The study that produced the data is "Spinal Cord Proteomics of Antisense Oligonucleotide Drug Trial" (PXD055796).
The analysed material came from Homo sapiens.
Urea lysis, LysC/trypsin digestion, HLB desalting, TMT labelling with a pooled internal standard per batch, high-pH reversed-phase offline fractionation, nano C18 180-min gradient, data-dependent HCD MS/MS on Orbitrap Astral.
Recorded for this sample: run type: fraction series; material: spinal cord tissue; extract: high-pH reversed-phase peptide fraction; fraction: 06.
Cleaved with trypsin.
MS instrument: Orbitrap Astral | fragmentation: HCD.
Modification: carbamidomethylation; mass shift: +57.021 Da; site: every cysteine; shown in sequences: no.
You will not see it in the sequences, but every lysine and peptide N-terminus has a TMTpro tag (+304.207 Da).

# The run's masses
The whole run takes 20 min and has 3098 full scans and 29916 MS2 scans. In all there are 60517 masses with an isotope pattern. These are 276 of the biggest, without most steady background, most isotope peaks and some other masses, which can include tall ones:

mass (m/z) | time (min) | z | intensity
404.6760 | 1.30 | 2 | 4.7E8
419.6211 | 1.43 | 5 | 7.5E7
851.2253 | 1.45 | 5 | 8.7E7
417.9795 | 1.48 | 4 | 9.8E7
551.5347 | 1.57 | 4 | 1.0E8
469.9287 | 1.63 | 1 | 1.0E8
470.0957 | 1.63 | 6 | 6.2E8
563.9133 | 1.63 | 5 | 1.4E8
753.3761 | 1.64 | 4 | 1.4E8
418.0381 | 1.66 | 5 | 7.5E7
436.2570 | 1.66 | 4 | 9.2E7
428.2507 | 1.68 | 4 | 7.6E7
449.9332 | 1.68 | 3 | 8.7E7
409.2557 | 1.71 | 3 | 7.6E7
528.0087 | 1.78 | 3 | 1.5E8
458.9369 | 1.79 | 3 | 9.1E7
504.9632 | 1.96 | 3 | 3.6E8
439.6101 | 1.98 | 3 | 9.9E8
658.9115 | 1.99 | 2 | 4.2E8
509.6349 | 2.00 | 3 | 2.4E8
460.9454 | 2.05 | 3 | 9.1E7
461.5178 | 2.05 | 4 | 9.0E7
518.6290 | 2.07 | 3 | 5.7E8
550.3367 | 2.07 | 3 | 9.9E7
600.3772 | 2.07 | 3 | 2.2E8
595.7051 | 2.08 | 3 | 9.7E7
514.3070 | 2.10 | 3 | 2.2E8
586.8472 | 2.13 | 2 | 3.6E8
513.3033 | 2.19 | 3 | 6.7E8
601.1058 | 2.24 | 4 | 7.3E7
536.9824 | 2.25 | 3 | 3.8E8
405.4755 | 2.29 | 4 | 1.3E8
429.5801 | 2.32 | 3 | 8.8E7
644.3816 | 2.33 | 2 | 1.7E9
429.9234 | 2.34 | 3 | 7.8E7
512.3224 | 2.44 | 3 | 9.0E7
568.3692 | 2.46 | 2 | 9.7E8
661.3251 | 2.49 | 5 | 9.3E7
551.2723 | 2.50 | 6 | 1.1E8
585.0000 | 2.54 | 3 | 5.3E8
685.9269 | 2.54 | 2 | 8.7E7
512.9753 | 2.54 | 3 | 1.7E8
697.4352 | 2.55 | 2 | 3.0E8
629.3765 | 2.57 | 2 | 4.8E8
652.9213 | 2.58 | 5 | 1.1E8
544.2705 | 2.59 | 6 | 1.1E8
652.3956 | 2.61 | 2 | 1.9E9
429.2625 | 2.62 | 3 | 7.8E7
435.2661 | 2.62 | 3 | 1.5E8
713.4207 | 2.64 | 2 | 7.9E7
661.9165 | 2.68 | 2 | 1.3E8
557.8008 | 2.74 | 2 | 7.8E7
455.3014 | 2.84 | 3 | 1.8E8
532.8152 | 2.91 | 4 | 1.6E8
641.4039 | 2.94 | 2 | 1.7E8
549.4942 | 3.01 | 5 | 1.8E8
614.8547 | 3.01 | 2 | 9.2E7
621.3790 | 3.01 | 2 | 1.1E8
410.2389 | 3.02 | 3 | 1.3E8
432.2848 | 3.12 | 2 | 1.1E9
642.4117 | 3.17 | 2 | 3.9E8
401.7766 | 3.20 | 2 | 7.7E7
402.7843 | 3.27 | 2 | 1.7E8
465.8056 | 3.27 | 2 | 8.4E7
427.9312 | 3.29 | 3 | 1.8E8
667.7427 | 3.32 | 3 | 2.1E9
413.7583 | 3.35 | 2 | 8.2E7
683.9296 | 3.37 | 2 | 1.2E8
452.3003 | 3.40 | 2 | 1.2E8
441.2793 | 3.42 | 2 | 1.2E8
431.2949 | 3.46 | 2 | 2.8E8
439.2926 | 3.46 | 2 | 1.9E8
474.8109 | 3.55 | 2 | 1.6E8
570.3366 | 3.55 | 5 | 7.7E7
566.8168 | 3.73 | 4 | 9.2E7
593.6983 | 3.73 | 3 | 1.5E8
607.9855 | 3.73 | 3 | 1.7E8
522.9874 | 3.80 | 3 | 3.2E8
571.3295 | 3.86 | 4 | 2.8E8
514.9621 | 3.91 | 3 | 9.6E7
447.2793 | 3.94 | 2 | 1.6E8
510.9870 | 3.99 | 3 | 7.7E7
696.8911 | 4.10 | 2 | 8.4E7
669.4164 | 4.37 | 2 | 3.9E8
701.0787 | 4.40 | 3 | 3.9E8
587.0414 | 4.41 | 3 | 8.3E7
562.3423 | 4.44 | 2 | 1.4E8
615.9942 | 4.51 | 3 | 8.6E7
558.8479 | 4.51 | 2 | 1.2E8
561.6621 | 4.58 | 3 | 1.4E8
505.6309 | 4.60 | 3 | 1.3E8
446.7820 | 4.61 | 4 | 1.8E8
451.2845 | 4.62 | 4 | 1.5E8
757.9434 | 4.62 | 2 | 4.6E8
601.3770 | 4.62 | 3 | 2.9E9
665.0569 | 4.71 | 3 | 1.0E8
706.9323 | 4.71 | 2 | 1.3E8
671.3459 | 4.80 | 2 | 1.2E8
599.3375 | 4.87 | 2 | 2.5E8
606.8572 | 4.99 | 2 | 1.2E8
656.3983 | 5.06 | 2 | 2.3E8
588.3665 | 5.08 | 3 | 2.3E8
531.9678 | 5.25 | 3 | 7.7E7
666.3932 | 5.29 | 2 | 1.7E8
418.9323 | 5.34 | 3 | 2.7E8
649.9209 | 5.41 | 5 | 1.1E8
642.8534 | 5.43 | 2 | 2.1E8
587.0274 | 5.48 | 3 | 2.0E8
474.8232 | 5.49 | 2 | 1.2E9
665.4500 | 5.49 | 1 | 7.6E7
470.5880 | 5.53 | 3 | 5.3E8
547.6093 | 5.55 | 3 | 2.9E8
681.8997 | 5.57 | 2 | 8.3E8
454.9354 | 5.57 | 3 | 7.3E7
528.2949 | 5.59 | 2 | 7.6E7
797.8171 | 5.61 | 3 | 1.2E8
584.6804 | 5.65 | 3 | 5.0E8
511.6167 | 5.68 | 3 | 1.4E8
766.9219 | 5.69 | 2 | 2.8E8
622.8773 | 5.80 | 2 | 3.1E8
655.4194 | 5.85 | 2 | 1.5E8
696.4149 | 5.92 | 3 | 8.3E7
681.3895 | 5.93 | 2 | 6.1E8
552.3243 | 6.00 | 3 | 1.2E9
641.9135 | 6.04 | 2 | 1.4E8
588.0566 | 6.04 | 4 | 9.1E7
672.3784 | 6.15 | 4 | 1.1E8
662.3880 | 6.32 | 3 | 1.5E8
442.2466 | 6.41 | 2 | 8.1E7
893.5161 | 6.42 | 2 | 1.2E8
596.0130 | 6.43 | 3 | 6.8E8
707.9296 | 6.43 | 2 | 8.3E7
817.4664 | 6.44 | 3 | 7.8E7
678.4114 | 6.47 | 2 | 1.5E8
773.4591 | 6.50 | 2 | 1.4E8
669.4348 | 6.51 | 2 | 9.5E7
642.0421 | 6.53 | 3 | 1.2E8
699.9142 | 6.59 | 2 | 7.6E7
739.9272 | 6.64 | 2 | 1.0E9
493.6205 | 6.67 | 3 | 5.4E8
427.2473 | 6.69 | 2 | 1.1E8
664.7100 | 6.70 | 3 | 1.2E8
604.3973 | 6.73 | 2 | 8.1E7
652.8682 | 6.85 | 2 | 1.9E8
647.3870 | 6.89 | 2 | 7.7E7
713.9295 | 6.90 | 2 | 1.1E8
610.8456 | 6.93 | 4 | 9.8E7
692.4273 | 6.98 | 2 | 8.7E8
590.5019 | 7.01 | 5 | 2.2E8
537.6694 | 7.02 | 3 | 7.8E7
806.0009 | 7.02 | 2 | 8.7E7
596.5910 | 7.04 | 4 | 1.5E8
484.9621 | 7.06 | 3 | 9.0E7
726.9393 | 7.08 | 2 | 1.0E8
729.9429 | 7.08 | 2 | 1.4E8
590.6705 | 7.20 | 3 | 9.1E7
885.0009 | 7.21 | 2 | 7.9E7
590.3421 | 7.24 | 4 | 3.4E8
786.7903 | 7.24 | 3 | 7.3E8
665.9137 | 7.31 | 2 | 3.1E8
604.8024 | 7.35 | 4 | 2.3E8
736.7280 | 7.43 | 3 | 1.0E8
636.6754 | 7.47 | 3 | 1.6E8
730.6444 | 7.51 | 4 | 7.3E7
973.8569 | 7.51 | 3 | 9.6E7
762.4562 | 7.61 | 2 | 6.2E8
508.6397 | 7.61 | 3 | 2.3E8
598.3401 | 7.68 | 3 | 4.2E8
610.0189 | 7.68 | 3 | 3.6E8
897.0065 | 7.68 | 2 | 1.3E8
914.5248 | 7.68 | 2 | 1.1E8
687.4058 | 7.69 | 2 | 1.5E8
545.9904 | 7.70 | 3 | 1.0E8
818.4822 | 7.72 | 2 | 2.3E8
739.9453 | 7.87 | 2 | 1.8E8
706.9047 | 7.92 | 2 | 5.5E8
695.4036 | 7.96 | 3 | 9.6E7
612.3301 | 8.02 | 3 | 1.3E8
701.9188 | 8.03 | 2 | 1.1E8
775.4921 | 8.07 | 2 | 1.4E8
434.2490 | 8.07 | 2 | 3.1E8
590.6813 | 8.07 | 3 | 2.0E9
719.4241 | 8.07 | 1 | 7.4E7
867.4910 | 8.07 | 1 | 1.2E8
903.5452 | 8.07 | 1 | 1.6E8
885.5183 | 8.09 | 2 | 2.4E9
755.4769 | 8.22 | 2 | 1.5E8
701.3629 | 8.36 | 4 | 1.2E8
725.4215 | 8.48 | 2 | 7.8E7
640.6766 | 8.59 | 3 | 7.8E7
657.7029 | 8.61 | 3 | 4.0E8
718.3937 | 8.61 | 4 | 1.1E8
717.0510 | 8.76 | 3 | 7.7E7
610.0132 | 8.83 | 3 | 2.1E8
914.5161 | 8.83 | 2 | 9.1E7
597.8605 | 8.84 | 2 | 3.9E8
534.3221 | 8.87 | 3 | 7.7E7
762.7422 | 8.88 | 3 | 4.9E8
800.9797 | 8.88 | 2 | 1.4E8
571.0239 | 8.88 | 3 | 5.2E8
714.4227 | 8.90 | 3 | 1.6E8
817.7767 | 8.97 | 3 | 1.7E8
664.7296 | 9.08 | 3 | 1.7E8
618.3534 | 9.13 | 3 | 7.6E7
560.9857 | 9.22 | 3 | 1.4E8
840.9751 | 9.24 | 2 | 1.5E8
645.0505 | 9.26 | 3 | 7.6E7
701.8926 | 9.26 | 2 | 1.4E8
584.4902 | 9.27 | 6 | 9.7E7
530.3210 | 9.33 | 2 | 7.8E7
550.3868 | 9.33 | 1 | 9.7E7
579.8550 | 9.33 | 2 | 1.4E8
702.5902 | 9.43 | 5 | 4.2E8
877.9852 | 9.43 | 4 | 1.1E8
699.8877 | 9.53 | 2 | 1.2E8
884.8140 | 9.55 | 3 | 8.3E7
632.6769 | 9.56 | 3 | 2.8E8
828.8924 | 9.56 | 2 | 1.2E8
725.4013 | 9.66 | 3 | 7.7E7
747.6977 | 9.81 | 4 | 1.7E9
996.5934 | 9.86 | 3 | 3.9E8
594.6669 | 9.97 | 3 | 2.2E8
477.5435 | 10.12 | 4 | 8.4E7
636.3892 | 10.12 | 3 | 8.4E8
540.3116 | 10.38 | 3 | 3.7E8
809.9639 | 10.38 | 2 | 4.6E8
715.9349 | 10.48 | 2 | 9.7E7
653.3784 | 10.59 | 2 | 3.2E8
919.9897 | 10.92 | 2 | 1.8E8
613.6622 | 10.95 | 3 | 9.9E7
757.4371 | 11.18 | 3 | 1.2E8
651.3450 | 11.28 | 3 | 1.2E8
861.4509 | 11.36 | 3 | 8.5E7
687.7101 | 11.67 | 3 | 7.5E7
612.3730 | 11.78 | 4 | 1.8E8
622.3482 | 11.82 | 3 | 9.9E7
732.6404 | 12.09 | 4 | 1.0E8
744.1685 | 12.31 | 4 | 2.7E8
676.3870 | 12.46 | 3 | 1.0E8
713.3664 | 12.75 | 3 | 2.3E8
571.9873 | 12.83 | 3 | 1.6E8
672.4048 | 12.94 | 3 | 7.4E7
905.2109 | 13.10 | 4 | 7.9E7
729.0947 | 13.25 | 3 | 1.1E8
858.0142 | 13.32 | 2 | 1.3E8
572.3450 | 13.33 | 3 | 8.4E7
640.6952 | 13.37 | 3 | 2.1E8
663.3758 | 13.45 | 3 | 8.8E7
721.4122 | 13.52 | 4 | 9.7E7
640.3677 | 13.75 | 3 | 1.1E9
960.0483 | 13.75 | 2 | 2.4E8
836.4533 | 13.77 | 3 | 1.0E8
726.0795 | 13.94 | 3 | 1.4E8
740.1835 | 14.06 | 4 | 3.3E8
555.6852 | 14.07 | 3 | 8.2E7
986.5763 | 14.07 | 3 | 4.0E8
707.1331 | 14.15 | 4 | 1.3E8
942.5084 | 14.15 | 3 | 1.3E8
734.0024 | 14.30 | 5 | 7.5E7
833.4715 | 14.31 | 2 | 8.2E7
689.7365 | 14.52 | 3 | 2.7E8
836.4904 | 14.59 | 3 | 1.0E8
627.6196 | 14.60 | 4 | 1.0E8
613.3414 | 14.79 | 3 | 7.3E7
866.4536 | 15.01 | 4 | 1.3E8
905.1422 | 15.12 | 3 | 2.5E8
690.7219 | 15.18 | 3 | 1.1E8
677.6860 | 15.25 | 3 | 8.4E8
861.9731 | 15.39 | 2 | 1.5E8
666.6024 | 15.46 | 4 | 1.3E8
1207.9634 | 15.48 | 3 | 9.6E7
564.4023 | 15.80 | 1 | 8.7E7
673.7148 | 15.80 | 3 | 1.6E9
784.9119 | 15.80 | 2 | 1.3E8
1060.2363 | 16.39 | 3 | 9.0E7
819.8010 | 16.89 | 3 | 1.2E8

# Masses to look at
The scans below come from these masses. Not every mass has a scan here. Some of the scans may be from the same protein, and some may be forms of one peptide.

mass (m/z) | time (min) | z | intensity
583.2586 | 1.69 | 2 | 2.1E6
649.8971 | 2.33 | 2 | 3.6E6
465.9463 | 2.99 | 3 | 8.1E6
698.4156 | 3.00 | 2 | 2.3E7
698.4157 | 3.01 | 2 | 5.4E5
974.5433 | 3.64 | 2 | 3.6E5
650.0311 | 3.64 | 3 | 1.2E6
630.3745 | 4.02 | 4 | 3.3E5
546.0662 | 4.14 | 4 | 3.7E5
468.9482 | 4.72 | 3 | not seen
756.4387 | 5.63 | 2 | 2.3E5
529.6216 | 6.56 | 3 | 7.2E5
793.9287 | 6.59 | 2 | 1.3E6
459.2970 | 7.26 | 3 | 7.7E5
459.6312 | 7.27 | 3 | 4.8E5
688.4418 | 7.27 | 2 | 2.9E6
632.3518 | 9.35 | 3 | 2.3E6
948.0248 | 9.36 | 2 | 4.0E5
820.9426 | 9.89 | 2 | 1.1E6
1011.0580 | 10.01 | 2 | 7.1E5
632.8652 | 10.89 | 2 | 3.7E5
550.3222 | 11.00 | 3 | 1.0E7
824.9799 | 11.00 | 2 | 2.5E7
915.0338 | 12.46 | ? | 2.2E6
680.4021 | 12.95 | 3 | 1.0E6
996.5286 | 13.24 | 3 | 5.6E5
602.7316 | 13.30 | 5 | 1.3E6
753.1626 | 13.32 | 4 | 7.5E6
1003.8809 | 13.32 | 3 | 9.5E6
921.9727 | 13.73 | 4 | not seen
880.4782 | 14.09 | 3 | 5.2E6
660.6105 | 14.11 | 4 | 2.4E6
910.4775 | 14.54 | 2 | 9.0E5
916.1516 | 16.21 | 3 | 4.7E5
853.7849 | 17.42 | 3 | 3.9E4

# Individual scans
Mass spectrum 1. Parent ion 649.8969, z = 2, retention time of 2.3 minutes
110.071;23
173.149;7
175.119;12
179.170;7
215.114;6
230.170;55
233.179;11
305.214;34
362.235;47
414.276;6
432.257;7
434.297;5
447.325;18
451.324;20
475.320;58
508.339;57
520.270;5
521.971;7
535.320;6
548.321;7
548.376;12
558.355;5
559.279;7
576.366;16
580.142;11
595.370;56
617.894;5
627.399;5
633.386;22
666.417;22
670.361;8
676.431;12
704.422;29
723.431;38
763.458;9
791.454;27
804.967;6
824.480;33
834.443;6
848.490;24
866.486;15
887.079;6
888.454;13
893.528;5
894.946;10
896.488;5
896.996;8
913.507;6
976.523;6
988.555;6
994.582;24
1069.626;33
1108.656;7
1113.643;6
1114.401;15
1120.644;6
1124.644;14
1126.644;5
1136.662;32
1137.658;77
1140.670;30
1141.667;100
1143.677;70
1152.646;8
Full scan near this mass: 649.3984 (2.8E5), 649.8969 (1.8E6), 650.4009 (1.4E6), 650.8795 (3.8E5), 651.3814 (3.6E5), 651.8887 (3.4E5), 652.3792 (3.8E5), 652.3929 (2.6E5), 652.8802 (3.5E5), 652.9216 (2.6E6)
Top hit: GLTGASGK
Confidence: 0.99
From: Thiol S-methyltransferase TMT1B (TMT1B, Q6UX53)
Identified fragments: 451.32 y1, 508.34 y2, 595.37 y3, 666.42 y4, 723.43 y5, 824.48 y6, 362.24 b1, 475.32 b2, 576.37 b3, 633.39 b4, 704.42 b5, 791.45 b6, 848.49 b7, 434.30 y1-NH3, 558.36 b3-H2O, 447.33 a2, 548.38 a3, 676.43 a5, 763.46 a6, 305.21 cleaved tag

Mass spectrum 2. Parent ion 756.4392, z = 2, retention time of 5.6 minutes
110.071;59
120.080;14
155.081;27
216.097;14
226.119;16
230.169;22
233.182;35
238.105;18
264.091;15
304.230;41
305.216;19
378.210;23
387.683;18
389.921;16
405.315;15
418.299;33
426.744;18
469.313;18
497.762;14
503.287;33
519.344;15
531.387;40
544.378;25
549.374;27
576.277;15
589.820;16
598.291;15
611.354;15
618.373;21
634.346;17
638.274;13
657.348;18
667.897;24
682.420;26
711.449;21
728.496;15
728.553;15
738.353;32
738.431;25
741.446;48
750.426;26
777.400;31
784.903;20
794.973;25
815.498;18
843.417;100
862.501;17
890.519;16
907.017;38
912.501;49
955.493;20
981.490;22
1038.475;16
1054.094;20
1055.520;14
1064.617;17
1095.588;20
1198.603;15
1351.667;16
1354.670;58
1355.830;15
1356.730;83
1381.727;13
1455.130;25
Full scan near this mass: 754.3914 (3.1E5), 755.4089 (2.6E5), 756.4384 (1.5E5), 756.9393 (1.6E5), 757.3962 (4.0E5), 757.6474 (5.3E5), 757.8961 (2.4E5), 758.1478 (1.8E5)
Top hit: ILPSDACK
Confidence: 0.85
From: Ankyrin repeat domain-containing protein 13C (ANKRD13C, Q8N6S4)
Identified fragments: 611.35 y2, 981.49 y6, 418.30 b1, 531.39 b2, 305.22 cleaved tag

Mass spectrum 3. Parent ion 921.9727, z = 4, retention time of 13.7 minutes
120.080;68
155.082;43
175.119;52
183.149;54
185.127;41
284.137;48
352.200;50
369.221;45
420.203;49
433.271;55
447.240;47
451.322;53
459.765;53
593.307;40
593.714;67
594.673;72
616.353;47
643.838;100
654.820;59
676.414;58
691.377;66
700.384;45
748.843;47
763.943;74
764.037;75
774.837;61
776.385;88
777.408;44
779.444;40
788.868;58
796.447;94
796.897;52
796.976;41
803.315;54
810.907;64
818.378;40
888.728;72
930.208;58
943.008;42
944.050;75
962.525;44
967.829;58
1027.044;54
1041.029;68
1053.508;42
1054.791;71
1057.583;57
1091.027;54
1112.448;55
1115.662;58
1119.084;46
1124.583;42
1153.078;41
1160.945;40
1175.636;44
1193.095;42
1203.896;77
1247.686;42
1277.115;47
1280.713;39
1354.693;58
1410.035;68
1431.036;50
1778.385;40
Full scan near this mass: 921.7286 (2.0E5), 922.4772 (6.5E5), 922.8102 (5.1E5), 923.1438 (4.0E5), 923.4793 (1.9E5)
Top hit: LSYGAFTNQIFVSTSTDSPTSPTTEAPPLPPR as its M+1 isotope
Confidence: 0.60
From: Arf-GAP with SH3 domain, ANK repeat and PH domain-containing protein 1 (ASAP1, Q9ULH1), if the peptide is right
Identified fragments: 175.12 y1, 369.22 y3, 676.41 y6, 1175.64 y11, 796.45 b5, 352.20 y3-NH3, 120.08 immonium F

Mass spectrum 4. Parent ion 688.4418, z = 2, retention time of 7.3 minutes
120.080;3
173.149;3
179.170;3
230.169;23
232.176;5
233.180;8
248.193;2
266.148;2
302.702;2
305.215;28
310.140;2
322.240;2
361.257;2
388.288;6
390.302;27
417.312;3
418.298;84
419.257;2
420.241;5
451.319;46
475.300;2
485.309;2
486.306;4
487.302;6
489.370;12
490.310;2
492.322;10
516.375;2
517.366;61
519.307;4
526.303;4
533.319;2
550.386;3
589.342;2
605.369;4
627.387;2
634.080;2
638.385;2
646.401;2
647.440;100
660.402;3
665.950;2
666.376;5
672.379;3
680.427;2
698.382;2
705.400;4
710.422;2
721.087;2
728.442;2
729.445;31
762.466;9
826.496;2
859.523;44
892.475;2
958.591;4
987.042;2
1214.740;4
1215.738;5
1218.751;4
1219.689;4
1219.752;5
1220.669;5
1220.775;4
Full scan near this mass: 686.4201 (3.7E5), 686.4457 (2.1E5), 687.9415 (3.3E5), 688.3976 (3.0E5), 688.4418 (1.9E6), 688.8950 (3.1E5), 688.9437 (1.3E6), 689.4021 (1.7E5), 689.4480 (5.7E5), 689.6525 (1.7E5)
Top hit: LVPDPVK
Confidence: 0.99
From: Plexin-C1 (PLXNC1, O60486)
Identified fragments: 451.32 y1, 550.39 y2, 647.44 y3, 762.47 y4, 859.52 y5, 958.59 y6, 418.30 b1, 517.37 b2, 729.45 b4, 826.50 b5, 390.30 a1, 489.37 a2, 310.14 int. PDP, 305.22 cleaved tag

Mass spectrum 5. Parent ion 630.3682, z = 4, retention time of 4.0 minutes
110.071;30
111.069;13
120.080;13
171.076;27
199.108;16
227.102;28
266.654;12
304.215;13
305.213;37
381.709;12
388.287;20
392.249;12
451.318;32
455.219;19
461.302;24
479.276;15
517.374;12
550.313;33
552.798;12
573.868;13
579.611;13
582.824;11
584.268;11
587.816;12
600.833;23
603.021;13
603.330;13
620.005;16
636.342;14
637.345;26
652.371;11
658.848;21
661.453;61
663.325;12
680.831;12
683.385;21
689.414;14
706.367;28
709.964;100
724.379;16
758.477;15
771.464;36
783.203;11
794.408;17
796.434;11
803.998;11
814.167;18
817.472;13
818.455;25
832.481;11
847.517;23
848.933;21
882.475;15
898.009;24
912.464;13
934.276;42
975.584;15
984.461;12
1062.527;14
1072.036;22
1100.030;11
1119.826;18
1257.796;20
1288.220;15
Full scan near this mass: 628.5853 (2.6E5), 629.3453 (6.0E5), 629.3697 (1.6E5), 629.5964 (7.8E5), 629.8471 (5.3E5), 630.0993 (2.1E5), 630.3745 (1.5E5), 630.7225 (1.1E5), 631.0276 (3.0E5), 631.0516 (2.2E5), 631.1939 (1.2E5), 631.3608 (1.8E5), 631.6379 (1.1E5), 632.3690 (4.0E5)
Top hit: SSASSTSSTPEVKPLK
Confidence: 0.99
From: Arf-GAP domain and FG repeat-containing protein 1 (AGFG1, P52594)
Identified fragments: 451.32 y1, 661.45 y3, 709.96 y7++, 804.00 y9++, 847.52 y10++, 392.25 b1, 479.28 b2, 550.31 b3, 637.35 b4, 724.38 b5, 706.37 b5-H2O, 305.21 cleaved tag

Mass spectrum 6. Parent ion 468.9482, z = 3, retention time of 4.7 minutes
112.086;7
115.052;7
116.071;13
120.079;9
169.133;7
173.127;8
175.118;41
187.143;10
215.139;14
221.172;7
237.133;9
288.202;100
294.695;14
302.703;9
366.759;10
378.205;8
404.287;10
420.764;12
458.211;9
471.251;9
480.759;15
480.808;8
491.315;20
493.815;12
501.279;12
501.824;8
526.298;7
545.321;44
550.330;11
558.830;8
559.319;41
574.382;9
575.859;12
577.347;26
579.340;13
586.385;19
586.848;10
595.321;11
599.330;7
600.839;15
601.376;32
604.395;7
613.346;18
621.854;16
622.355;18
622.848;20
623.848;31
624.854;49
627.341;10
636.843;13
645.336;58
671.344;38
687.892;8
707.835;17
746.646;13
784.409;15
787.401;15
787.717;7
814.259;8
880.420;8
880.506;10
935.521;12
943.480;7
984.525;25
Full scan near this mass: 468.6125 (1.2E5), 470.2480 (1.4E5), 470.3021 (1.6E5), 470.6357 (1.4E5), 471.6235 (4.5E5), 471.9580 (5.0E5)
Top hit: VSIRPMELR
Confidence: 0.99
From: Neurobeachin-like protein 2 (NBEAL2, Q6ZNJ1)
Identified fragments: 175.12 y1, 288.20 y2, 645.34 y5, 501.28 y8++, 491.32 b2, 604.40 b3, 559.32 b7++, 784.41 y6-NH3, 984.53 y8-NH3, 586.39 b3-H2O, 420.76 b5-NH3++, 112.09 immonium R-NH3

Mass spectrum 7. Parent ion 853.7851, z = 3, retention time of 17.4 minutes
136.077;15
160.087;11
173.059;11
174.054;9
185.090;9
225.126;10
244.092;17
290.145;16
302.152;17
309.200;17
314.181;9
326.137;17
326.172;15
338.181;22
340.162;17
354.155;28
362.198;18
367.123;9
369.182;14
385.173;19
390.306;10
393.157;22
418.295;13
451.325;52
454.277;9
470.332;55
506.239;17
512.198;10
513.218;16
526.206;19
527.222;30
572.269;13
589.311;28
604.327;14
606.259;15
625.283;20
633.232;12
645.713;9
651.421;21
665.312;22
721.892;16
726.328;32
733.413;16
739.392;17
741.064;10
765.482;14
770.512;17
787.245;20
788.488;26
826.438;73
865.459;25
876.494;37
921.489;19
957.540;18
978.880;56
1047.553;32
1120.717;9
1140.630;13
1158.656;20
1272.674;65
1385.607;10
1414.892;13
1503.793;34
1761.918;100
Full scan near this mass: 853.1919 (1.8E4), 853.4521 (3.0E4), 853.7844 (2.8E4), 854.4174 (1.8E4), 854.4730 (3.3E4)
Top hit: no reliable match

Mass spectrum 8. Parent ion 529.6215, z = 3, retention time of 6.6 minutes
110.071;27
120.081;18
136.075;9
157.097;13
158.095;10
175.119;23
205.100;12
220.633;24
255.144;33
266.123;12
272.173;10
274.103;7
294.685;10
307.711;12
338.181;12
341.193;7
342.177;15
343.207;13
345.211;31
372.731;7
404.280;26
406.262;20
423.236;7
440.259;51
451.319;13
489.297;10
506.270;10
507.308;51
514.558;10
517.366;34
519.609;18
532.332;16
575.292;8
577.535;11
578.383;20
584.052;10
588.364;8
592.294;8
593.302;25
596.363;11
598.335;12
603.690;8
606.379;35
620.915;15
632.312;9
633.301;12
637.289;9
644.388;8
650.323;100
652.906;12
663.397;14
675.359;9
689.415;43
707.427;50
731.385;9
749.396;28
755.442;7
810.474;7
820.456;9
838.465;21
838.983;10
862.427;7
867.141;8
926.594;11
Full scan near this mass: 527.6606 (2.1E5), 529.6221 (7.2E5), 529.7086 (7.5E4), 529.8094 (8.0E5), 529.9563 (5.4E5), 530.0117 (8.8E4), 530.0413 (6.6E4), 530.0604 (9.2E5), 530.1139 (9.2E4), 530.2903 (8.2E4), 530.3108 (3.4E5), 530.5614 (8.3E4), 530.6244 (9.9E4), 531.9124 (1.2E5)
Top hit: TTVTMVGSFSPR
Confidence: 0.99
From: Plexin-C1 (PLXNC1, O60486)
Identified fragments: 175.12 y1, 272.17 y2, 506.27 y4, 593.30 y5, 650.32 y6, 749.40 y7, 406.26 b1, 507.31 b2, 606.38 b3, 707.43 b4, 838.47 b5, 158.10 y1-NH3, 255.14 y2-NH3, 341.19 y3-H2O, 342.18 y3-NH3, 575.29 y5-H2O, 632.31 y6-H2O, 633.30 y6-NH3, 731.39 y7-H2O, 862.43 y8-H2O, 489.30 b2-H2O, 588.36 b3-H2O, 689.42 b4-H2O, 820.46 b5-H2O, 578.38 a3, 810.47 a5, 157.10 int. VG, 120.08 immonium F

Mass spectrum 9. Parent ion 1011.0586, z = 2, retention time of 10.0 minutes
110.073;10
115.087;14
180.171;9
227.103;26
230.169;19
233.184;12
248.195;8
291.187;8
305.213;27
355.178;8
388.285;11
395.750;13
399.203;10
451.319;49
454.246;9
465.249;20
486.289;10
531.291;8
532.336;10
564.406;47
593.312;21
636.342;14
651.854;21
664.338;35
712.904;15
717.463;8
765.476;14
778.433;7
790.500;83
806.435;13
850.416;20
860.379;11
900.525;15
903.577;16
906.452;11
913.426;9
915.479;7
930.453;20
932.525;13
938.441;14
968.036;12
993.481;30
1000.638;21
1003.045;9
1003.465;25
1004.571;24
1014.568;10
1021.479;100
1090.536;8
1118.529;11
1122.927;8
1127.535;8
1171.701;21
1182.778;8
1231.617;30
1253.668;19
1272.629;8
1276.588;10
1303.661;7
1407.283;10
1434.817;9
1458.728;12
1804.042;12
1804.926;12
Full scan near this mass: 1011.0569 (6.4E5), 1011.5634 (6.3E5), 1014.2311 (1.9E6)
Top hit: CQAWGNPLPELK
Confidence: 0.99
From: Intercellular adhesion molecule 1 (ICAM1, P05362)
Identified fragments: 451.32 y1, 564.41 y2, 790.50 y4, 903.58 y5, 1000.64 y6, 1171.70 y8, 465.25 b1, 593.31 b2, 664.34 b3, 850.42 b4, 1021.48 b6, 1118.53 b7, 1231.62 b8, 1003.47 b6-H2O, 636.34 a3, 993.48 a6, 1090.54 a7, 227.10 int. PE, 305.21 cleaved tag

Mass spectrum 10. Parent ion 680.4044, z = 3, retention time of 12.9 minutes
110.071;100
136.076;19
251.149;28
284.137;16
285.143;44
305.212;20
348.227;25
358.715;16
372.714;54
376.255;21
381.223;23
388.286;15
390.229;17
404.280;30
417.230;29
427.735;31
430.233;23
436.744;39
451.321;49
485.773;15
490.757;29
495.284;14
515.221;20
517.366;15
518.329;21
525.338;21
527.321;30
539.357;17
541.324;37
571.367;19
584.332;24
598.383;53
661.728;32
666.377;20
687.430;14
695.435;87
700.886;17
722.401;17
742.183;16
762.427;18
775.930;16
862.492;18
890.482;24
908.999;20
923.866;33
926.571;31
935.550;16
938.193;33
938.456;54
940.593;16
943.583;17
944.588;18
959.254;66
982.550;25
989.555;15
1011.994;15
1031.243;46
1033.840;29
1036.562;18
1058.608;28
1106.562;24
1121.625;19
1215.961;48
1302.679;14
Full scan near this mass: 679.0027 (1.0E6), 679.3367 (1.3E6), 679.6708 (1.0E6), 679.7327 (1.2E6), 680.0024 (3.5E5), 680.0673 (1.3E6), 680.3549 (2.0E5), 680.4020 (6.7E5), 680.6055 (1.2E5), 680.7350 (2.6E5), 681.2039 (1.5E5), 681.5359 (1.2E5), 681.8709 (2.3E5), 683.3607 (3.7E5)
Top hit: VAEGTQVLELPFK
Confidence: 0.99
From: Antithrombin-III (SERPINC1, P01008)
Identified fragments: 451.32 y1, 598.38 y2, 695.44 y3, 348.23 y3++, 404.28 b1, 762.43 b5, 890.48 b6, 989.56 b7, 862.49 a6, 305.21 cleaved tag

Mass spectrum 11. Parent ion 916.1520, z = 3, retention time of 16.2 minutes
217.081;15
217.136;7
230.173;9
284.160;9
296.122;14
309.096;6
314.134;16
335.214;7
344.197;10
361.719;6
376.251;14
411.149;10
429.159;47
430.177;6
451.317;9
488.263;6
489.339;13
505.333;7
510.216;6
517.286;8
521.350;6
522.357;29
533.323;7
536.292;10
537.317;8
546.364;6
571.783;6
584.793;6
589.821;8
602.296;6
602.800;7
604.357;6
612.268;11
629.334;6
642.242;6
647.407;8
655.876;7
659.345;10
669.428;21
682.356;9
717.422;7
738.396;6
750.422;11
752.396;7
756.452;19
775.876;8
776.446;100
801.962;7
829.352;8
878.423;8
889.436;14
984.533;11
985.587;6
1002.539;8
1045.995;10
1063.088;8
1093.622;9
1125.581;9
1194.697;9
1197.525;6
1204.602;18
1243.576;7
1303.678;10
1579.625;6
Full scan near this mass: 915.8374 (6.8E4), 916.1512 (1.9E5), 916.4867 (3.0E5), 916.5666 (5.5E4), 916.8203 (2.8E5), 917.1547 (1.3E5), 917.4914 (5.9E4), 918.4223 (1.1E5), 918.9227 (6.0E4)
Top hit: AIGTEPDTDVLSEIMNSFAK
Confidence: 0.99
From: Ran-binding protein 6 (RANBP6, O60518)
Identified fragments: 451.32 y1, 522.36 y2, 669.43 y3, 335.21 y3++, 756.45 y4, 376.25 b1, 489.34 b2, 546.36 b3, 647.41 b4, 776.45 b5, 1204.60 b9, 1303.68 b10, 505.33 y2-NH3, 984.53 y6-NH3, 296.12 int. PDT-H2O, 314.13 int. PDT, 429.16 int. PDTD

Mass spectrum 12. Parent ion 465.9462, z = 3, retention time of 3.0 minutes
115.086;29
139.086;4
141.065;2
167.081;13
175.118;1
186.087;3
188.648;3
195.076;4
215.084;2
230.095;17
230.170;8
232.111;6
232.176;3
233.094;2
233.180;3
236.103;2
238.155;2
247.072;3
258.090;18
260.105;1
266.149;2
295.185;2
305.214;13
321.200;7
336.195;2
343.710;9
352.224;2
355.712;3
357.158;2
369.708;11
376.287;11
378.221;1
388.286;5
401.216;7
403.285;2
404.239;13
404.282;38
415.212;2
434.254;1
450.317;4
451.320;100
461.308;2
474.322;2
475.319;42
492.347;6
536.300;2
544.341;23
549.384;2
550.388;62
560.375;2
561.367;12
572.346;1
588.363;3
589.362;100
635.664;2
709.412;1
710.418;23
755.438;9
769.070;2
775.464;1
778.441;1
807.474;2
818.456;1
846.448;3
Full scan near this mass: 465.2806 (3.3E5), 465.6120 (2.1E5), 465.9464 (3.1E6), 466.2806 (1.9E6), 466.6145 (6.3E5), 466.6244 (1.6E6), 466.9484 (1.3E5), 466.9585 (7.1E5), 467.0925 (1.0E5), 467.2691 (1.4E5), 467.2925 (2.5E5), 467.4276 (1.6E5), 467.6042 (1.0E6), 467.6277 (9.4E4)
Top hit: VANPCVK
Confidence: 0.99
From: Antithrombin-III (SERPINC1, P01008)
Identified fragments: 451.32 y1, 550.39 y2, 710.42 y3, 355.71 y3++, 807.47 y4, 404.24 y4++, 404.28 b1, 475.32 b2, 589.36 b3, 846.45 b5, 376.29 a1, 561.37 a3, 818.46 a5, 186.09 int. AN, 230.10 int. PC-CO, 232.11 int. CV-CO, 258.09 int. PC, 260.11 int. CV, 357.16 int. PCV, 305.21 cleaved tag

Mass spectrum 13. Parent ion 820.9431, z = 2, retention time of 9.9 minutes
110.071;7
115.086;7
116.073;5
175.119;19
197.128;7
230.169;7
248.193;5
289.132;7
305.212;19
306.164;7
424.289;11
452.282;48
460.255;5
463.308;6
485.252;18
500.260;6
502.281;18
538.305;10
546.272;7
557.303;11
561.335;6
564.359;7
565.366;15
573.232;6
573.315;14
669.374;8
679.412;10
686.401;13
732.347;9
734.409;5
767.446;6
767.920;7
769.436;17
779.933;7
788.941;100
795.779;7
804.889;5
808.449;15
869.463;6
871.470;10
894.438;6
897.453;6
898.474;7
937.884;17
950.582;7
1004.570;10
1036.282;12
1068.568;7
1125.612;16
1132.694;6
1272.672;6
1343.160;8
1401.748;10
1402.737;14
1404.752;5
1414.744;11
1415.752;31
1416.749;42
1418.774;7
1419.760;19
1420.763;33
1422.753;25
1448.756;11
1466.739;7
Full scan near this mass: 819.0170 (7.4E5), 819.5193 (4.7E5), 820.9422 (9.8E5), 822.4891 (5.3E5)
Top hit: FLNEM(+15.99)IAPVMR
Confidence: 0.99
From: Prenylcysteine oxidase 1 (PCYOX1, Q9UHG3)
Identified fragments: 175.12 y1, 306.16 y2, 502.28 y4, 573.32 y5, 686.40 y6, 452.28 b1, 565.37 b2, 679.41 b3, 808.45 b4, 1068.57 b6, 289.13 y2-NH3, 485.25 y4-NH3, 669.37 y6-NH3, 769.44 y7-CH4SO, 1125.61 y10-CH4SO, 1004.57 b6-CH4SO, 1448.76 b10-H2O, 424.29 a1, 788.94 precursor-CH4SO++, 305.21 cleaved tag

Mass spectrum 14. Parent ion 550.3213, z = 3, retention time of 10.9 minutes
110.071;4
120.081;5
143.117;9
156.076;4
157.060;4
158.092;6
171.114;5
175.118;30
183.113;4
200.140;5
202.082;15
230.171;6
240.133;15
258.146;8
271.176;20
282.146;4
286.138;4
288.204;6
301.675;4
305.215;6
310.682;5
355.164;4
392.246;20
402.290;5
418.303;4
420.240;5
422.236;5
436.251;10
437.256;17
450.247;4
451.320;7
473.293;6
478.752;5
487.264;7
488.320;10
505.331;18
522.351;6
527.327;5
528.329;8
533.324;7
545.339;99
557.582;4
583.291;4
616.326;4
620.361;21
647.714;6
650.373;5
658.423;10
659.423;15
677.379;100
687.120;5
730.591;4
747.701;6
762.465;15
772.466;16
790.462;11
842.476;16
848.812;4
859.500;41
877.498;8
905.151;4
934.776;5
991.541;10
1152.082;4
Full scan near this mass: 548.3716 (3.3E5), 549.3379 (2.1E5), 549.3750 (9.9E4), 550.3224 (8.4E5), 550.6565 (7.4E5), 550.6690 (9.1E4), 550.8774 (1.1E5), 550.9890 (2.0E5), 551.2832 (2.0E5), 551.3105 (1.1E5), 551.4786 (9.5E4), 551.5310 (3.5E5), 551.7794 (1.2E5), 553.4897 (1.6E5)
Top hit: SLDGISNIGSIIR
Confidence: 0.99
From: Phospholipid scramblase 4 (PLSCR4, Q9NRQ2)
Identified fragments: 175.12 y1, 288.20 y2, 488.32 y4, 545.34 y5, 658.42 y6, 772.47 y7, 859.50 y8, 392.25 b1, 505.33 b2, 620.36 b3, 677.38 b4, 790.46 b5, 877.50 b6, 991.54 b7, 158.09 y1-NH3, 271.18 y2-NH3, 527.33 y5-H2O, 842.48 y8-NH3, 762.47 a5, 143.12 int. GI-CO, 171.11 int. GI, 202.08 int. SN, 240.13 int. GIS-H2O, 258.15 int. GIS, 286.14 int. LDG, 305.22 cleaved tag

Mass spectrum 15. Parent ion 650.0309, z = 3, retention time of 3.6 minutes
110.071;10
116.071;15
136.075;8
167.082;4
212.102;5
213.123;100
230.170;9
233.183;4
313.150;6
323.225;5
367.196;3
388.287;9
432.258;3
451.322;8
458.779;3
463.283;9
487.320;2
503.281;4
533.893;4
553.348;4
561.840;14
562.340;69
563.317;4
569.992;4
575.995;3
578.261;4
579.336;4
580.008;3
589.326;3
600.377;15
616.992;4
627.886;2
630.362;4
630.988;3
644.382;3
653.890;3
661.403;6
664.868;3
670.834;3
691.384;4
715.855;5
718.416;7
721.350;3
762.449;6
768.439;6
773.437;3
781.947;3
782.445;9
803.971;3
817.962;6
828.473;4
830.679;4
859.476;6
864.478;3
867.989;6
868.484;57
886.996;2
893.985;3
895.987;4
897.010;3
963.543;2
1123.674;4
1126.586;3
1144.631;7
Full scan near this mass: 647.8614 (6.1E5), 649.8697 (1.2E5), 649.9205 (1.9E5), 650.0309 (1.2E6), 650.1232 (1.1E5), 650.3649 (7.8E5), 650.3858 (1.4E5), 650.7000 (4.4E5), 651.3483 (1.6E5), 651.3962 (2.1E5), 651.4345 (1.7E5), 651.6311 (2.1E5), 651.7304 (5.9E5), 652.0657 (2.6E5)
Top hit: GTPMKPNTQATPP
Confidence: 0.99
From: Intercellular adhesion molecule 1 (ICAM1, P05362)
Identified fragments: 116.07 y1, 213.12 y2, 463.28 b2, 691.38 b4, 1123.67 b5, 562.34 b5++, 718.42 b8++, 782.45 b9++, 817.96 b10++, 868.48 b11++, 367.20 y4-H2O, 773.44 b9-H2O++, 859.48 b11-H2O++, 212.10 int. PN, 313.15 int. PNT, 661.40 int. PMK, 762.45 int. TPMK

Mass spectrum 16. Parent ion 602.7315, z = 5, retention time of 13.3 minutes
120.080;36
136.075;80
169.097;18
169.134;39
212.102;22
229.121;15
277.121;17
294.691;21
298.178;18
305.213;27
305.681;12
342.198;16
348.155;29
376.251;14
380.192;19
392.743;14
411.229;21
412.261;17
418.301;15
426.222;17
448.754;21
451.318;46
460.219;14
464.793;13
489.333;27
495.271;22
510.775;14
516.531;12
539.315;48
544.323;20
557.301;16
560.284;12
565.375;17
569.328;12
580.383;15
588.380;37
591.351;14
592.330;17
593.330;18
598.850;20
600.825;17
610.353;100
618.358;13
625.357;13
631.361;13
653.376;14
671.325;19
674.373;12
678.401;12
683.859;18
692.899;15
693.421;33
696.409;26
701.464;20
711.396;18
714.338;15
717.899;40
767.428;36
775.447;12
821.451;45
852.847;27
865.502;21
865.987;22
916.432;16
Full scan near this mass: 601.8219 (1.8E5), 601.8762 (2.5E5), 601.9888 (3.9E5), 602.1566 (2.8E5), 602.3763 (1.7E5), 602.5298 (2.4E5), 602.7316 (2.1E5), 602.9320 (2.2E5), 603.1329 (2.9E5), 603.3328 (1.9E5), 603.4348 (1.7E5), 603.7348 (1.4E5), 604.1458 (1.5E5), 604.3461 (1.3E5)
Top hit: AYAPGGPAYQPVVEAFGTDILHK
Confidence: 0.99
From: Bifunctional coenzyme A synthase (COASY, Q13057)
Identified fragments: 451.32 y1, 588.38 y2, 294.69 y2++, 701.46 y3, 544.32 y7++, 653.38 y9++, 717.90 y10++, 767.43 y11++, 865.50 y13++, 674.37 y15+++, 376.25 b1, 539.32 b2, 610.35 b3, 821.45 b6, 169.10 int. AP, 212.10 int. PGG, 348.16 int. EAF, 380.19 int. PGGPA, 460.22 int. PAYQ, 120.08 immonium F, 136.08 immonium Y, 305.21 cleaved tag

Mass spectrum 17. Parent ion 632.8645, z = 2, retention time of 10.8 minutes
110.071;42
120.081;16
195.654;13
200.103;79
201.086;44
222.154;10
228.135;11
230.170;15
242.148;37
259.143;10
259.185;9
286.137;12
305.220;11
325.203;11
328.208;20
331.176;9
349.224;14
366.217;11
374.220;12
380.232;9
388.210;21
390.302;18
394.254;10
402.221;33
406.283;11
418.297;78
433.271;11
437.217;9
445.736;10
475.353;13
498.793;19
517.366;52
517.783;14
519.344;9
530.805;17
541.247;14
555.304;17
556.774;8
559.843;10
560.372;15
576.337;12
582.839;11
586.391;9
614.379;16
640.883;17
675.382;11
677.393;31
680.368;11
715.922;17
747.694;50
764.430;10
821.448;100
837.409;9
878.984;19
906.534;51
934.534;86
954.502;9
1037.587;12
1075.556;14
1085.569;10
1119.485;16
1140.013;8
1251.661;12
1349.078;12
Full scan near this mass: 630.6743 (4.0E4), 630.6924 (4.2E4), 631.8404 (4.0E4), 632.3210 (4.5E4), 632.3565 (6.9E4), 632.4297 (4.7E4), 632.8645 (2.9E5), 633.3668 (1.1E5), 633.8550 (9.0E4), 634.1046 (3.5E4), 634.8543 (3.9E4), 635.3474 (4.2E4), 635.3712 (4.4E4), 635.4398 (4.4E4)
Top hit: LVCSGLLQA
Confidence: 0.98
From: Prenylcysteine oxidase 1 (PCYOX1, Q9UHG3)
Identified fragments: 418.30 b1, 517.37 b2, 677.39 b3, 764.43 b4, 821.45 b5, 934.53 b6, 200.10 y2-H2O, 201.09 y2-NH3, 390.30 a1, 906.53 a6

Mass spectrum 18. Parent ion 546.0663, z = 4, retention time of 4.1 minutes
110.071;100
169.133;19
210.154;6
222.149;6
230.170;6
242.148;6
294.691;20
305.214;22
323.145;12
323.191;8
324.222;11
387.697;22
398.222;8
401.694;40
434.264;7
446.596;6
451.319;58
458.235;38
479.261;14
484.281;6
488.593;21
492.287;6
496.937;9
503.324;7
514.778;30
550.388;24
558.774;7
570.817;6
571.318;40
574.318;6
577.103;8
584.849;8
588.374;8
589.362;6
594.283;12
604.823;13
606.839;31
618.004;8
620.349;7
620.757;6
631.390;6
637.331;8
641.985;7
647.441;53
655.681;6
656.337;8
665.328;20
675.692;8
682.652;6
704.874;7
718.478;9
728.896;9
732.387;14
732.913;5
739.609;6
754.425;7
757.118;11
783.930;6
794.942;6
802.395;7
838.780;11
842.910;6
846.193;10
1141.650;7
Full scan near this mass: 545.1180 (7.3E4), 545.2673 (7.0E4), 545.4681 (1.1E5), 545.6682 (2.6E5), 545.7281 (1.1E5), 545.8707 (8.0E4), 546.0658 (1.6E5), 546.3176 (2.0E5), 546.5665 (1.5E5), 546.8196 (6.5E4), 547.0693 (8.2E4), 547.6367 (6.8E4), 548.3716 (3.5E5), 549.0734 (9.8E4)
Top hit: ECAHLLLAHNAPVK
Confidence: 0.99
From: Ankyrin repeat domain-containing protein 13C (ANKRD13C, Q8N6S4)
Identified fragments: 451.32 y1, 550.39 y2, 647.44 y3, 324.22 y3++, 718.48 y4, 434.26 b1, 594.28 b2, 665.33 b3, 802.40 b4, 401.69 b4++, 458.24 b5++, 514.78 b6++, 1141.65 b7, 571.32 b7++, 606.84 b8++, 732.39 b10++, 488.59 b10+++, 637.33 a3, 323.15 int. AHN, 110.07 immonium H, 305.21 cleaved tag

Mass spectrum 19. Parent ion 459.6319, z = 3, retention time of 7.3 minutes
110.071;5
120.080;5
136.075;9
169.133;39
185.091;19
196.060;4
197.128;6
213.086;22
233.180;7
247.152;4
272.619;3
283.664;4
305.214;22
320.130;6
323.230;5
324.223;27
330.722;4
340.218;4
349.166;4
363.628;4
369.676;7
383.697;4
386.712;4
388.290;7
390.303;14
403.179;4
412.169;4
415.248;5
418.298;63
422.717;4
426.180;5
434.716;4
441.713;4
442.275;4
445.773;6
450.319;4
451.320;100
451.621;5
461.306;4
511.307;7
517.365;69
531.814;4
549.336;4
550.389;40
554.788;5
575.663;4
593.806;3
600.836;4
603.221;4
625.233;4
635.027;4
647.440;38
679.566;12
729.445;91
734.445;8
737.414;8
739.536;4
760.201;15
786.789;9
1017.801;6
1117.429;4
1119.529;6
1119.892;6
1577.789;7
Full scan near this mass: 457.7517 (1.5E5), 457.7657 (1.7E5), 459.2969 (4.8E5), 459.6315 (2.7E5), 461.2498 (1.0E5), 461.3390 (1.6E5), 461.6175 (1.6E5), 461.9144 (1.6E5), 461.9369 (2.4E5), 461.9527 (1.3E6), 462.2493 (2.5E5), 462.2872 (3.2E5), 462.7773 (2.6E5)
Top hit: LVPDPVK as its M+1 isotope
Confidence: 0.95
From: Plexin-C1 (PLXNC1, O60486)
Identified fragments: 451.32 y1, 550.39 y2, 647.44 y3, 324.22 y3++, 418.30 b1, 517.37 b2, 729.45 b4, 390.30 a1, 169.13 int. VP-CO, 185.09 int. PD-CO, 197.13 int. VP, 213.09 int. PD, 305.21 cleaved tag

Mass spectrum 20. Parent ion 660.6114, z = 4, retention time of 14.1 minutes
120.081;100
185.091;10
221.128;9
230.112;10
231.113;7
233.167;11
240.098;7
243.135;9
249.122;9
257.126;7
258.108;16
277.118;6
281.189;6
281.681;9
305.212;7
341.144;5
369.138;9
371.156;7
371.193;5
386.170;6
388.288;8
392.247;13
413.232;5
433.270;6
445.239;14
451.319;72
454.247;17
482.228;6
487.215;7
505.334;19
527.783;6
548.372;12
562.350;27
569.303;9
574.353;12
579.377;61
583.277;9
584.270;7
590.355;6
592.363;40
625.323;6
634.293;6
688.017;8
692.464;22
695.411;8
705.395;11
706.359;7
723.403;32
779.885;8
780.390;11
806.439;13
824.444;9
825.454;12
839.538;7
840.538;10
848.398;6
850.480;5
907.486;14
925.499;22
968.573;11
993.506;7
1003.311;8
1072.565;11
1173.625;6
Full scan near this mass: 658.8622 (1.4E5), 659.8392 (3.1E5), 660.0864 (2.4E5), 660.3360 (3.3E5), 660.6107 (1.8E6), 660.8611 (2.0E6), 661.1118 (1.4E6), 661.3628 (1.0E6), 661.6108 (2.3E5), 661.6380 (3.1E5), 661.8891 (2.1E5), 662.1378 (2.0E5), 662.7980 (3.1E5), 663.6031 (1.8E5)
Top hit: SISMTTFTQQEIEFLQK
Confidence: 0.99
From: Arf-GAP domain and FG repeat-containing protein 1 (AGFG1, P52594)
Identified fragments: 451.32 y1, 579.38 y2, 692.46 y3, 839.54 y4, 968.57 y5, 392.25 b1, 505.33 b2, 592.36 b3, 723.40 b4, 824.44 b5, 925.50 b6, 1072.57 b7, 1173.63 b8, 562.35 y2-NH3, 281.68 y2-NH3++, 574.35 b3-H2O, 705.40 b4-H2O, 806.44 b5-H2O, 907.49 b6-H2O, 695.41 a4, 221.13 int. TF-CO, 230.11 int. TQ, 231.11 int. TF-H2O, 240.10 int. QE-H2O, 243.14 int. EI, 249.12 int. TF, 257.13 int. QQ, 258.11 int. QE, 277.12 int. EF, 371.19 int. QEI, 386.17 int. QQE, 487.22 int. TQQE, 120.08 immonium F, 305.21 cleaved tag

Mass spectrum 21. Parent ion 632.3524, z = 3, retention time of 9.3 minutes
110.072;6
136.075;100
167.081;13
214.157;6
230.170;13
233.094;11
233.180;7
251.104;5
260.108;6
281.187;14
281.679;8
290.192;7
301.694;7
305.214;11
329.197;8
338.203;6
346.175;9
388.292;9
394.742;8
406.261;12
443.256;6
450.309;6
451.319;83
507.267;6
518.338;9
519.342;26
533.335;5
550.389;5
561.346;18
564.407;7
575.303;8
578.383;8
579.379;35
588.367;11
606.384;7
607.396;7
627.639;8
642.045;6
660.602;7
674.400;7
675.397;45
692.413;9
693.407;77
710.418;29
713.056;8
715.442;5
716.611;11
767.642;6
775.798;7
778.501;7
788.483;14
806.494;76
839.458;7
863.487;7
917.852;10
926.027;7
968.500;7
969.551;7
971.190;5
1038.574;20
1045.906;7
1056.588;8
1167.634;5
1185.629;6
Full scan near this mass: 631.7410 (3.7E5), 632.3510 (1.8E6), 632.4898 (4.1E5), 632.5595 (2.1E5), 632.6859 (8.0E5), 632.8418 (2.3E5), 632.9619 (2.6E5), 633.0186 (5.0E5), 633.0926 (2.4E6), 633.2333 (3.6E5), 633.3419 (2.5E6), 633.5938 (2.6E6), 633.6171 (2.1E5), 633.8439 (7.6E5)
Top hit: TLSSLYSEMQK
Confidence: 0.99
From: Osteopetrosis-associated transmembrane protein 1 (OSTM1, Q86WC4)
Identified fragments: 451.32 y1, 579.38 y2, 290.19 y2++, 710.42 y3, 839.46 y4, 406.26 b1, 519.34 b2, 606.38 b3, 693.41 b4, 806.49 b5, 969.55 b6, 1056.59 b7, 1185.63 b8, 281.68 y2-NH3++, 588.37 b3-H2O, 675.40 b4-H2O, 788.48 b5-H2O, 1038.57 b7-H2O, 578.38 a3, 778.50 a5, 251.10 int. YS, 260.11 int. MQ, 136.08 immonium Y, 305.21 cleaved tag

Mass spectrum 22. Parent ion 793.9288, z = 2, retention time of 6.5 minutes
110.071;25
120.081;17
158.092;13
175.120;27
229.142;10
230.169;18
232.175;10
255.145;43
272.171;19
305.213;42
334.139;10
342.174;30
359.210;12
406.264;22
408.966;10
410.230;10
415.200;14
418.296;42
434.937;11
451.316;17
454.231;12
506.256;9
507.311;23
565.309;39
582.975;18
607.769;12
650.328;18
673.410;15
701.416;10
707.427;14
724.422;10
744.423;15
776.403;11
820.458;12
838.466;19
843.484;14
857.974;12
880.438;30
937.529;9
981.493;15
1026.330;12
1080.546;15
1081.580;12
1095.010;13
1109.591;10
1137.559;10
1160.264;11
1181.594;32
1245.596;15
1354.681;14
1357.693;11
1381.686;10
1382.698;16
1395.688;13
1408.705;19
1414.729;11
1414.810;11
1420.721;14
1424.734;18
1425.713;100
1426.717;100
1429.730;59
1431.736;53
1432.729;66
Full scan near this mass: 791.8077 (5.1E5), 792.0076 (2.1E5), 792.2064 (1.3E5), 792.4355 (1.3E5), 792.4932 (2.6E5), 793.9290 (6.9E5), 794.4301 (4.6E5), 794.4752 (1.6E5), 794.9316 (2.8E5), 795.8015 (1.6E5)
Same neutral mass as scan 8, at another charge and at about the same time. The peaks in common include scan 8's b1, b2, b4, b5, y1, y2 and y6.
Top hit: TTVTMVGSFSPR
Confidence: 0.99
From: Plexin-C1 (PLXNC1, O60486)
Identified fragments: 175.12 y1, 272.17 y2, 359.21 y3, 650.33 y6, 880.44 y8, 981.49 y9, 1080.55 y10, 1181.59 y11, 406.26 b1, 507.31 b2, 707.43 b4, 838.47 b5, 937.53 b6, 1081.58 b8, 158.09 y1-NH3, 255.15 y2-NH3, 342.17 y3-NH3, 820.46 b5-H2O, 120.08 immonium F, 305.21 cleaved tag

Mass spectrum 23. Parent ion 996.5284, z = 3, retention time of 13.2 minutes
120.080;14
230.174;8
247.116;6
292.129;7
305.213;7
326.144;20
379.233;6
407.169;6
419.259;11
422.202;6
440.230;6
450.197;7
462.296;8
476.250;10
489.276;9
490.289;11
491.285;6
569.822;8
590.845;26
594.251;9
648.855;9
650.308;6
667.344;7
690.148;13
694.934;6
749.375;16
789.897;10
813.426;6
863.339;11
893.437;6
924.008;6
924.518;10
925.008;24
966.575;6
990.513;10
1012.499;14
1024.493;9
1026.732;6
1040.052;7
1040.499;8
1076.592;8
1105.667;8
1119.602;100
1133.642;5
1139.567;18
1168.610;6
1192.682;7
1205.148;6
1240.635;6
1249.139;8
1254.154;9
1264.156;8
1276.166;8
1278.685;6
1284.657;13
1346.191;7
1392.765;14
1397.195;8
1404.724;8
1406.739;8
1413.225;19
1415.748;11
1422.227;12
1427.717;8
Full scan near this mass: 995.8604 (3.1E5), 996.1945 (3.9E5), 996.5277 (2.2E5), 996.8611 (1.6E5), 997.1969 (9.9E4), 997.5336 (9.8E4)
Top hit: NASGDSGFVPNNILDIVRPPESGLGR as its M+2 isotope
Confidence: 0.75
Other possibilities: NASGDSGFVPN(+0.98)NILDIVRPPESGLGR as its M+1 isotope (confidence 0.05); NASGDSGFVPNN(+0.98)ILDIVRPPESGLGR as its M+1 isotope (confidence 0.05)
From: Epidermal growth factor receptor kinase substrate 8 (EPS8, Q12929)
Identified fragments for the first candidate: 489.28 y5, 590.85 y11++, 924.01 y17++, 1205.15 y23++, 419.26 b1, 490.29 b2, 749.38 b5, 893.44 b7, 1040.50 b8, 1139.57 b9, 1249.14 b21++, 476.25 y9-NH3++, 1278.69 y12-NH3, 1240.64 b21-NH3++, 462.30 a2, 1012.50 a8, 292.13 int. SGF, 326.14 int. PNN, 667.34 int. PNNILD, 120.08 immonium F, 305.21 cleaved tag, 924.52 y17++ iso1

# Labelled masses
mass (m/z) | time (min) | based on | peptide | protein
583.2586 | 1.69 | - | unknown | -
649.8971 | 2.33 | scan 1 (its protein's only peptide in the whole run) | GLTGASGK | TMT1B (rests on one peptide)
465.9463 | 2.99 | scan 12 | VANPCVK | SERPINC1
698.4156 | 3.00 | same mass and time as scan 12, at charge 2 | VANPCVK | SERPINC1
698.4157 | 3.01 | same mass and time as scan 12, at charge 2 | VANPCVK | SERPINC1
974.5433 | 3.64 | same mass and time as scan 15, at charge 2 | GTPMKPNTQATPP | ICAM1
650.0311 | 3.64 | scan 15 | GTPMKPNTQATPP | ICAM1
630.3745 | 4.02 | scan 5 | SSASSTSSTPEVKPLK | AGFG1
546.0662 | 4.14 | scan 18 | ECAHLLLAHNAPVK | ANKRD13C
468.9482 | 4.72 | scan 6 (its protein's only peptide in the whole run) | VSIRPMELR | NBEAL2 (rests on one peptide)
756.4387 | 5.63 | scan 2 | ILPSDACK | ANKRD13C
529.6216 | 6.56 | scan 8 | TTVTMVGSFSPR | PLXNC1
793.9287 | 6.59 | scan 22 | TTVTMVGSFSPR | PLXNC1
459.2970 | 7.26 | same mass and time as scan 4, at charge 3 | LVPDPVK | PLXNC1
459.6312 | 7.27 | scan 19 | LVPDPVK as its M+1 isotope | PLXNC1
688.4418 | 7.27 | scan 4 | LVPDPVK | PLXNC1
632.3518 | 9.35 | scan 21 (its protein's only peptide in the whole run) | TLSSLYSEMQK | OSTM1 (rests on one peptide)
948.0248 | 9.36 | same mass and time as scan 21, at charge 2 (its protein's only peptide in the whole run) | TLSSLYSEMQK | OSTM1 (rests on one peptide)
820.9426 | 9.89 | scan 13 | FLNEM(+15.99)IAPVMR | PCYOX1
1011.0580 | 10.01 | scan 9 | CQAWGNPLPELK | ICAM1
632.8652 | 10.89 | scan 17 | LVCSGLLQA | PCYOX1
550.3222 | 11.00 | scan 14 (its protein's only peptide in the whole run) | SLDGISNIGSIIR | PLSCR4 (rests on one peptide)
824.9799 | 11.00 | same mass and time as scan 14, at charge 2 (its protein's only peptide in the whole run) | SLDGISNIGSIIR | PLSCR4 (rests on one peptide)
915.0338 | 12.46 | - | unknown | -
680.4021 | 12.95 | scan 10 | VAEGTQVLELPFK | SERPINC1
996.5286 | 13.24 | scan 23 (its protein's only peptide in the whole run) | NASGDSGFVPNNILDIVRPPESGLGR as its M+2 isotope (uncertain) | EPS8 (rests on one peptide)
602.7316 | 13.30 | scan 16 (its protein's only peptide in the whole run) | AYAPGGPAYQPVVEAFGTDILHK | COASY (rests on one peptide)
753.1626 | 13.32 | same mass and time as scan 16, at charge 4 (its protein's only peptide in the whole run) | AYAPGGPAYQPVVEAFGTDILHK | COASY (rests on one peptide)
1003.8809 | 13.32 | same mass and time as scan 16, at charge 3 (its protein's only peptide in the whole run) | AYAPGGPAYQPVVEAFGTDILHK | COASY (rests on one peptide)
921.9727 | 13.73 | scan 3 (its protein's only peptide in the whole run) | LSYGAFTNQIFVSTSTDSPTSPTTEAPPLPPR as its M+1 isotope (uncertain) | ASAP1, if the peptide is right (rests on one peptide)
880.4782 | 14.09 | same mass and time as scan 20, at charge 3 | SISMTTFTQQEIEFLQK | AGFG1
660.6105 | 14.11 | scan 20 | SISMTTFTQQEIEFLQK | AGFG1
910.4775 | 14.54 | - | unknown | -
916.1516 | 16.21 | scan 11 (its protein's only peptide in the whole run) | AIGTEPDTDVLSEIMNSFAK | RANBP6 (rests on one peptide)
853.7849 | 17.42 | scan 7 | unknown | -

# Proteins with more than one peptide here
- Scans 2 and 18: 2 peptides of Ankyrin repeat domain-containing protein 13C (ANKRD13C, Q8N6S4). These scans cover residues 158-171 and 243-250 of its 541 residues.
- Scans 4, 8, 19 and 22: 2 peptides of Plexin-C1 (PLXNC1, O60486). These scans cover residues 429-435 and 519-530 of its 1568 residues.
- Scans 5 and 20: 2 peptides of Arf-GAP domain and FG repeat-containing protein 1 (AGFG1, P52594). These scans cover residues 67-83 and 146-161 of its 562 residues.
- Scans 9 and 15: 2 peptides of Intercellular adhesion molecule 1 (ICAM1, P05362). These scans cover residues 419-430 and 520-532 of its 532 residues.
- Scans 10 and 12: 2 peptides of Antithrombin-III (SERPINC1, P01008). These scans cover residues 295-307 and 458-464 of its 464 residues.
- Scans 13 and 17: 2 peptides of Prenylcysteine oxidase 1 (PCYOX1, Q9UHG3). These scans cover residues 212-222 and 256-264 of its 505 residues.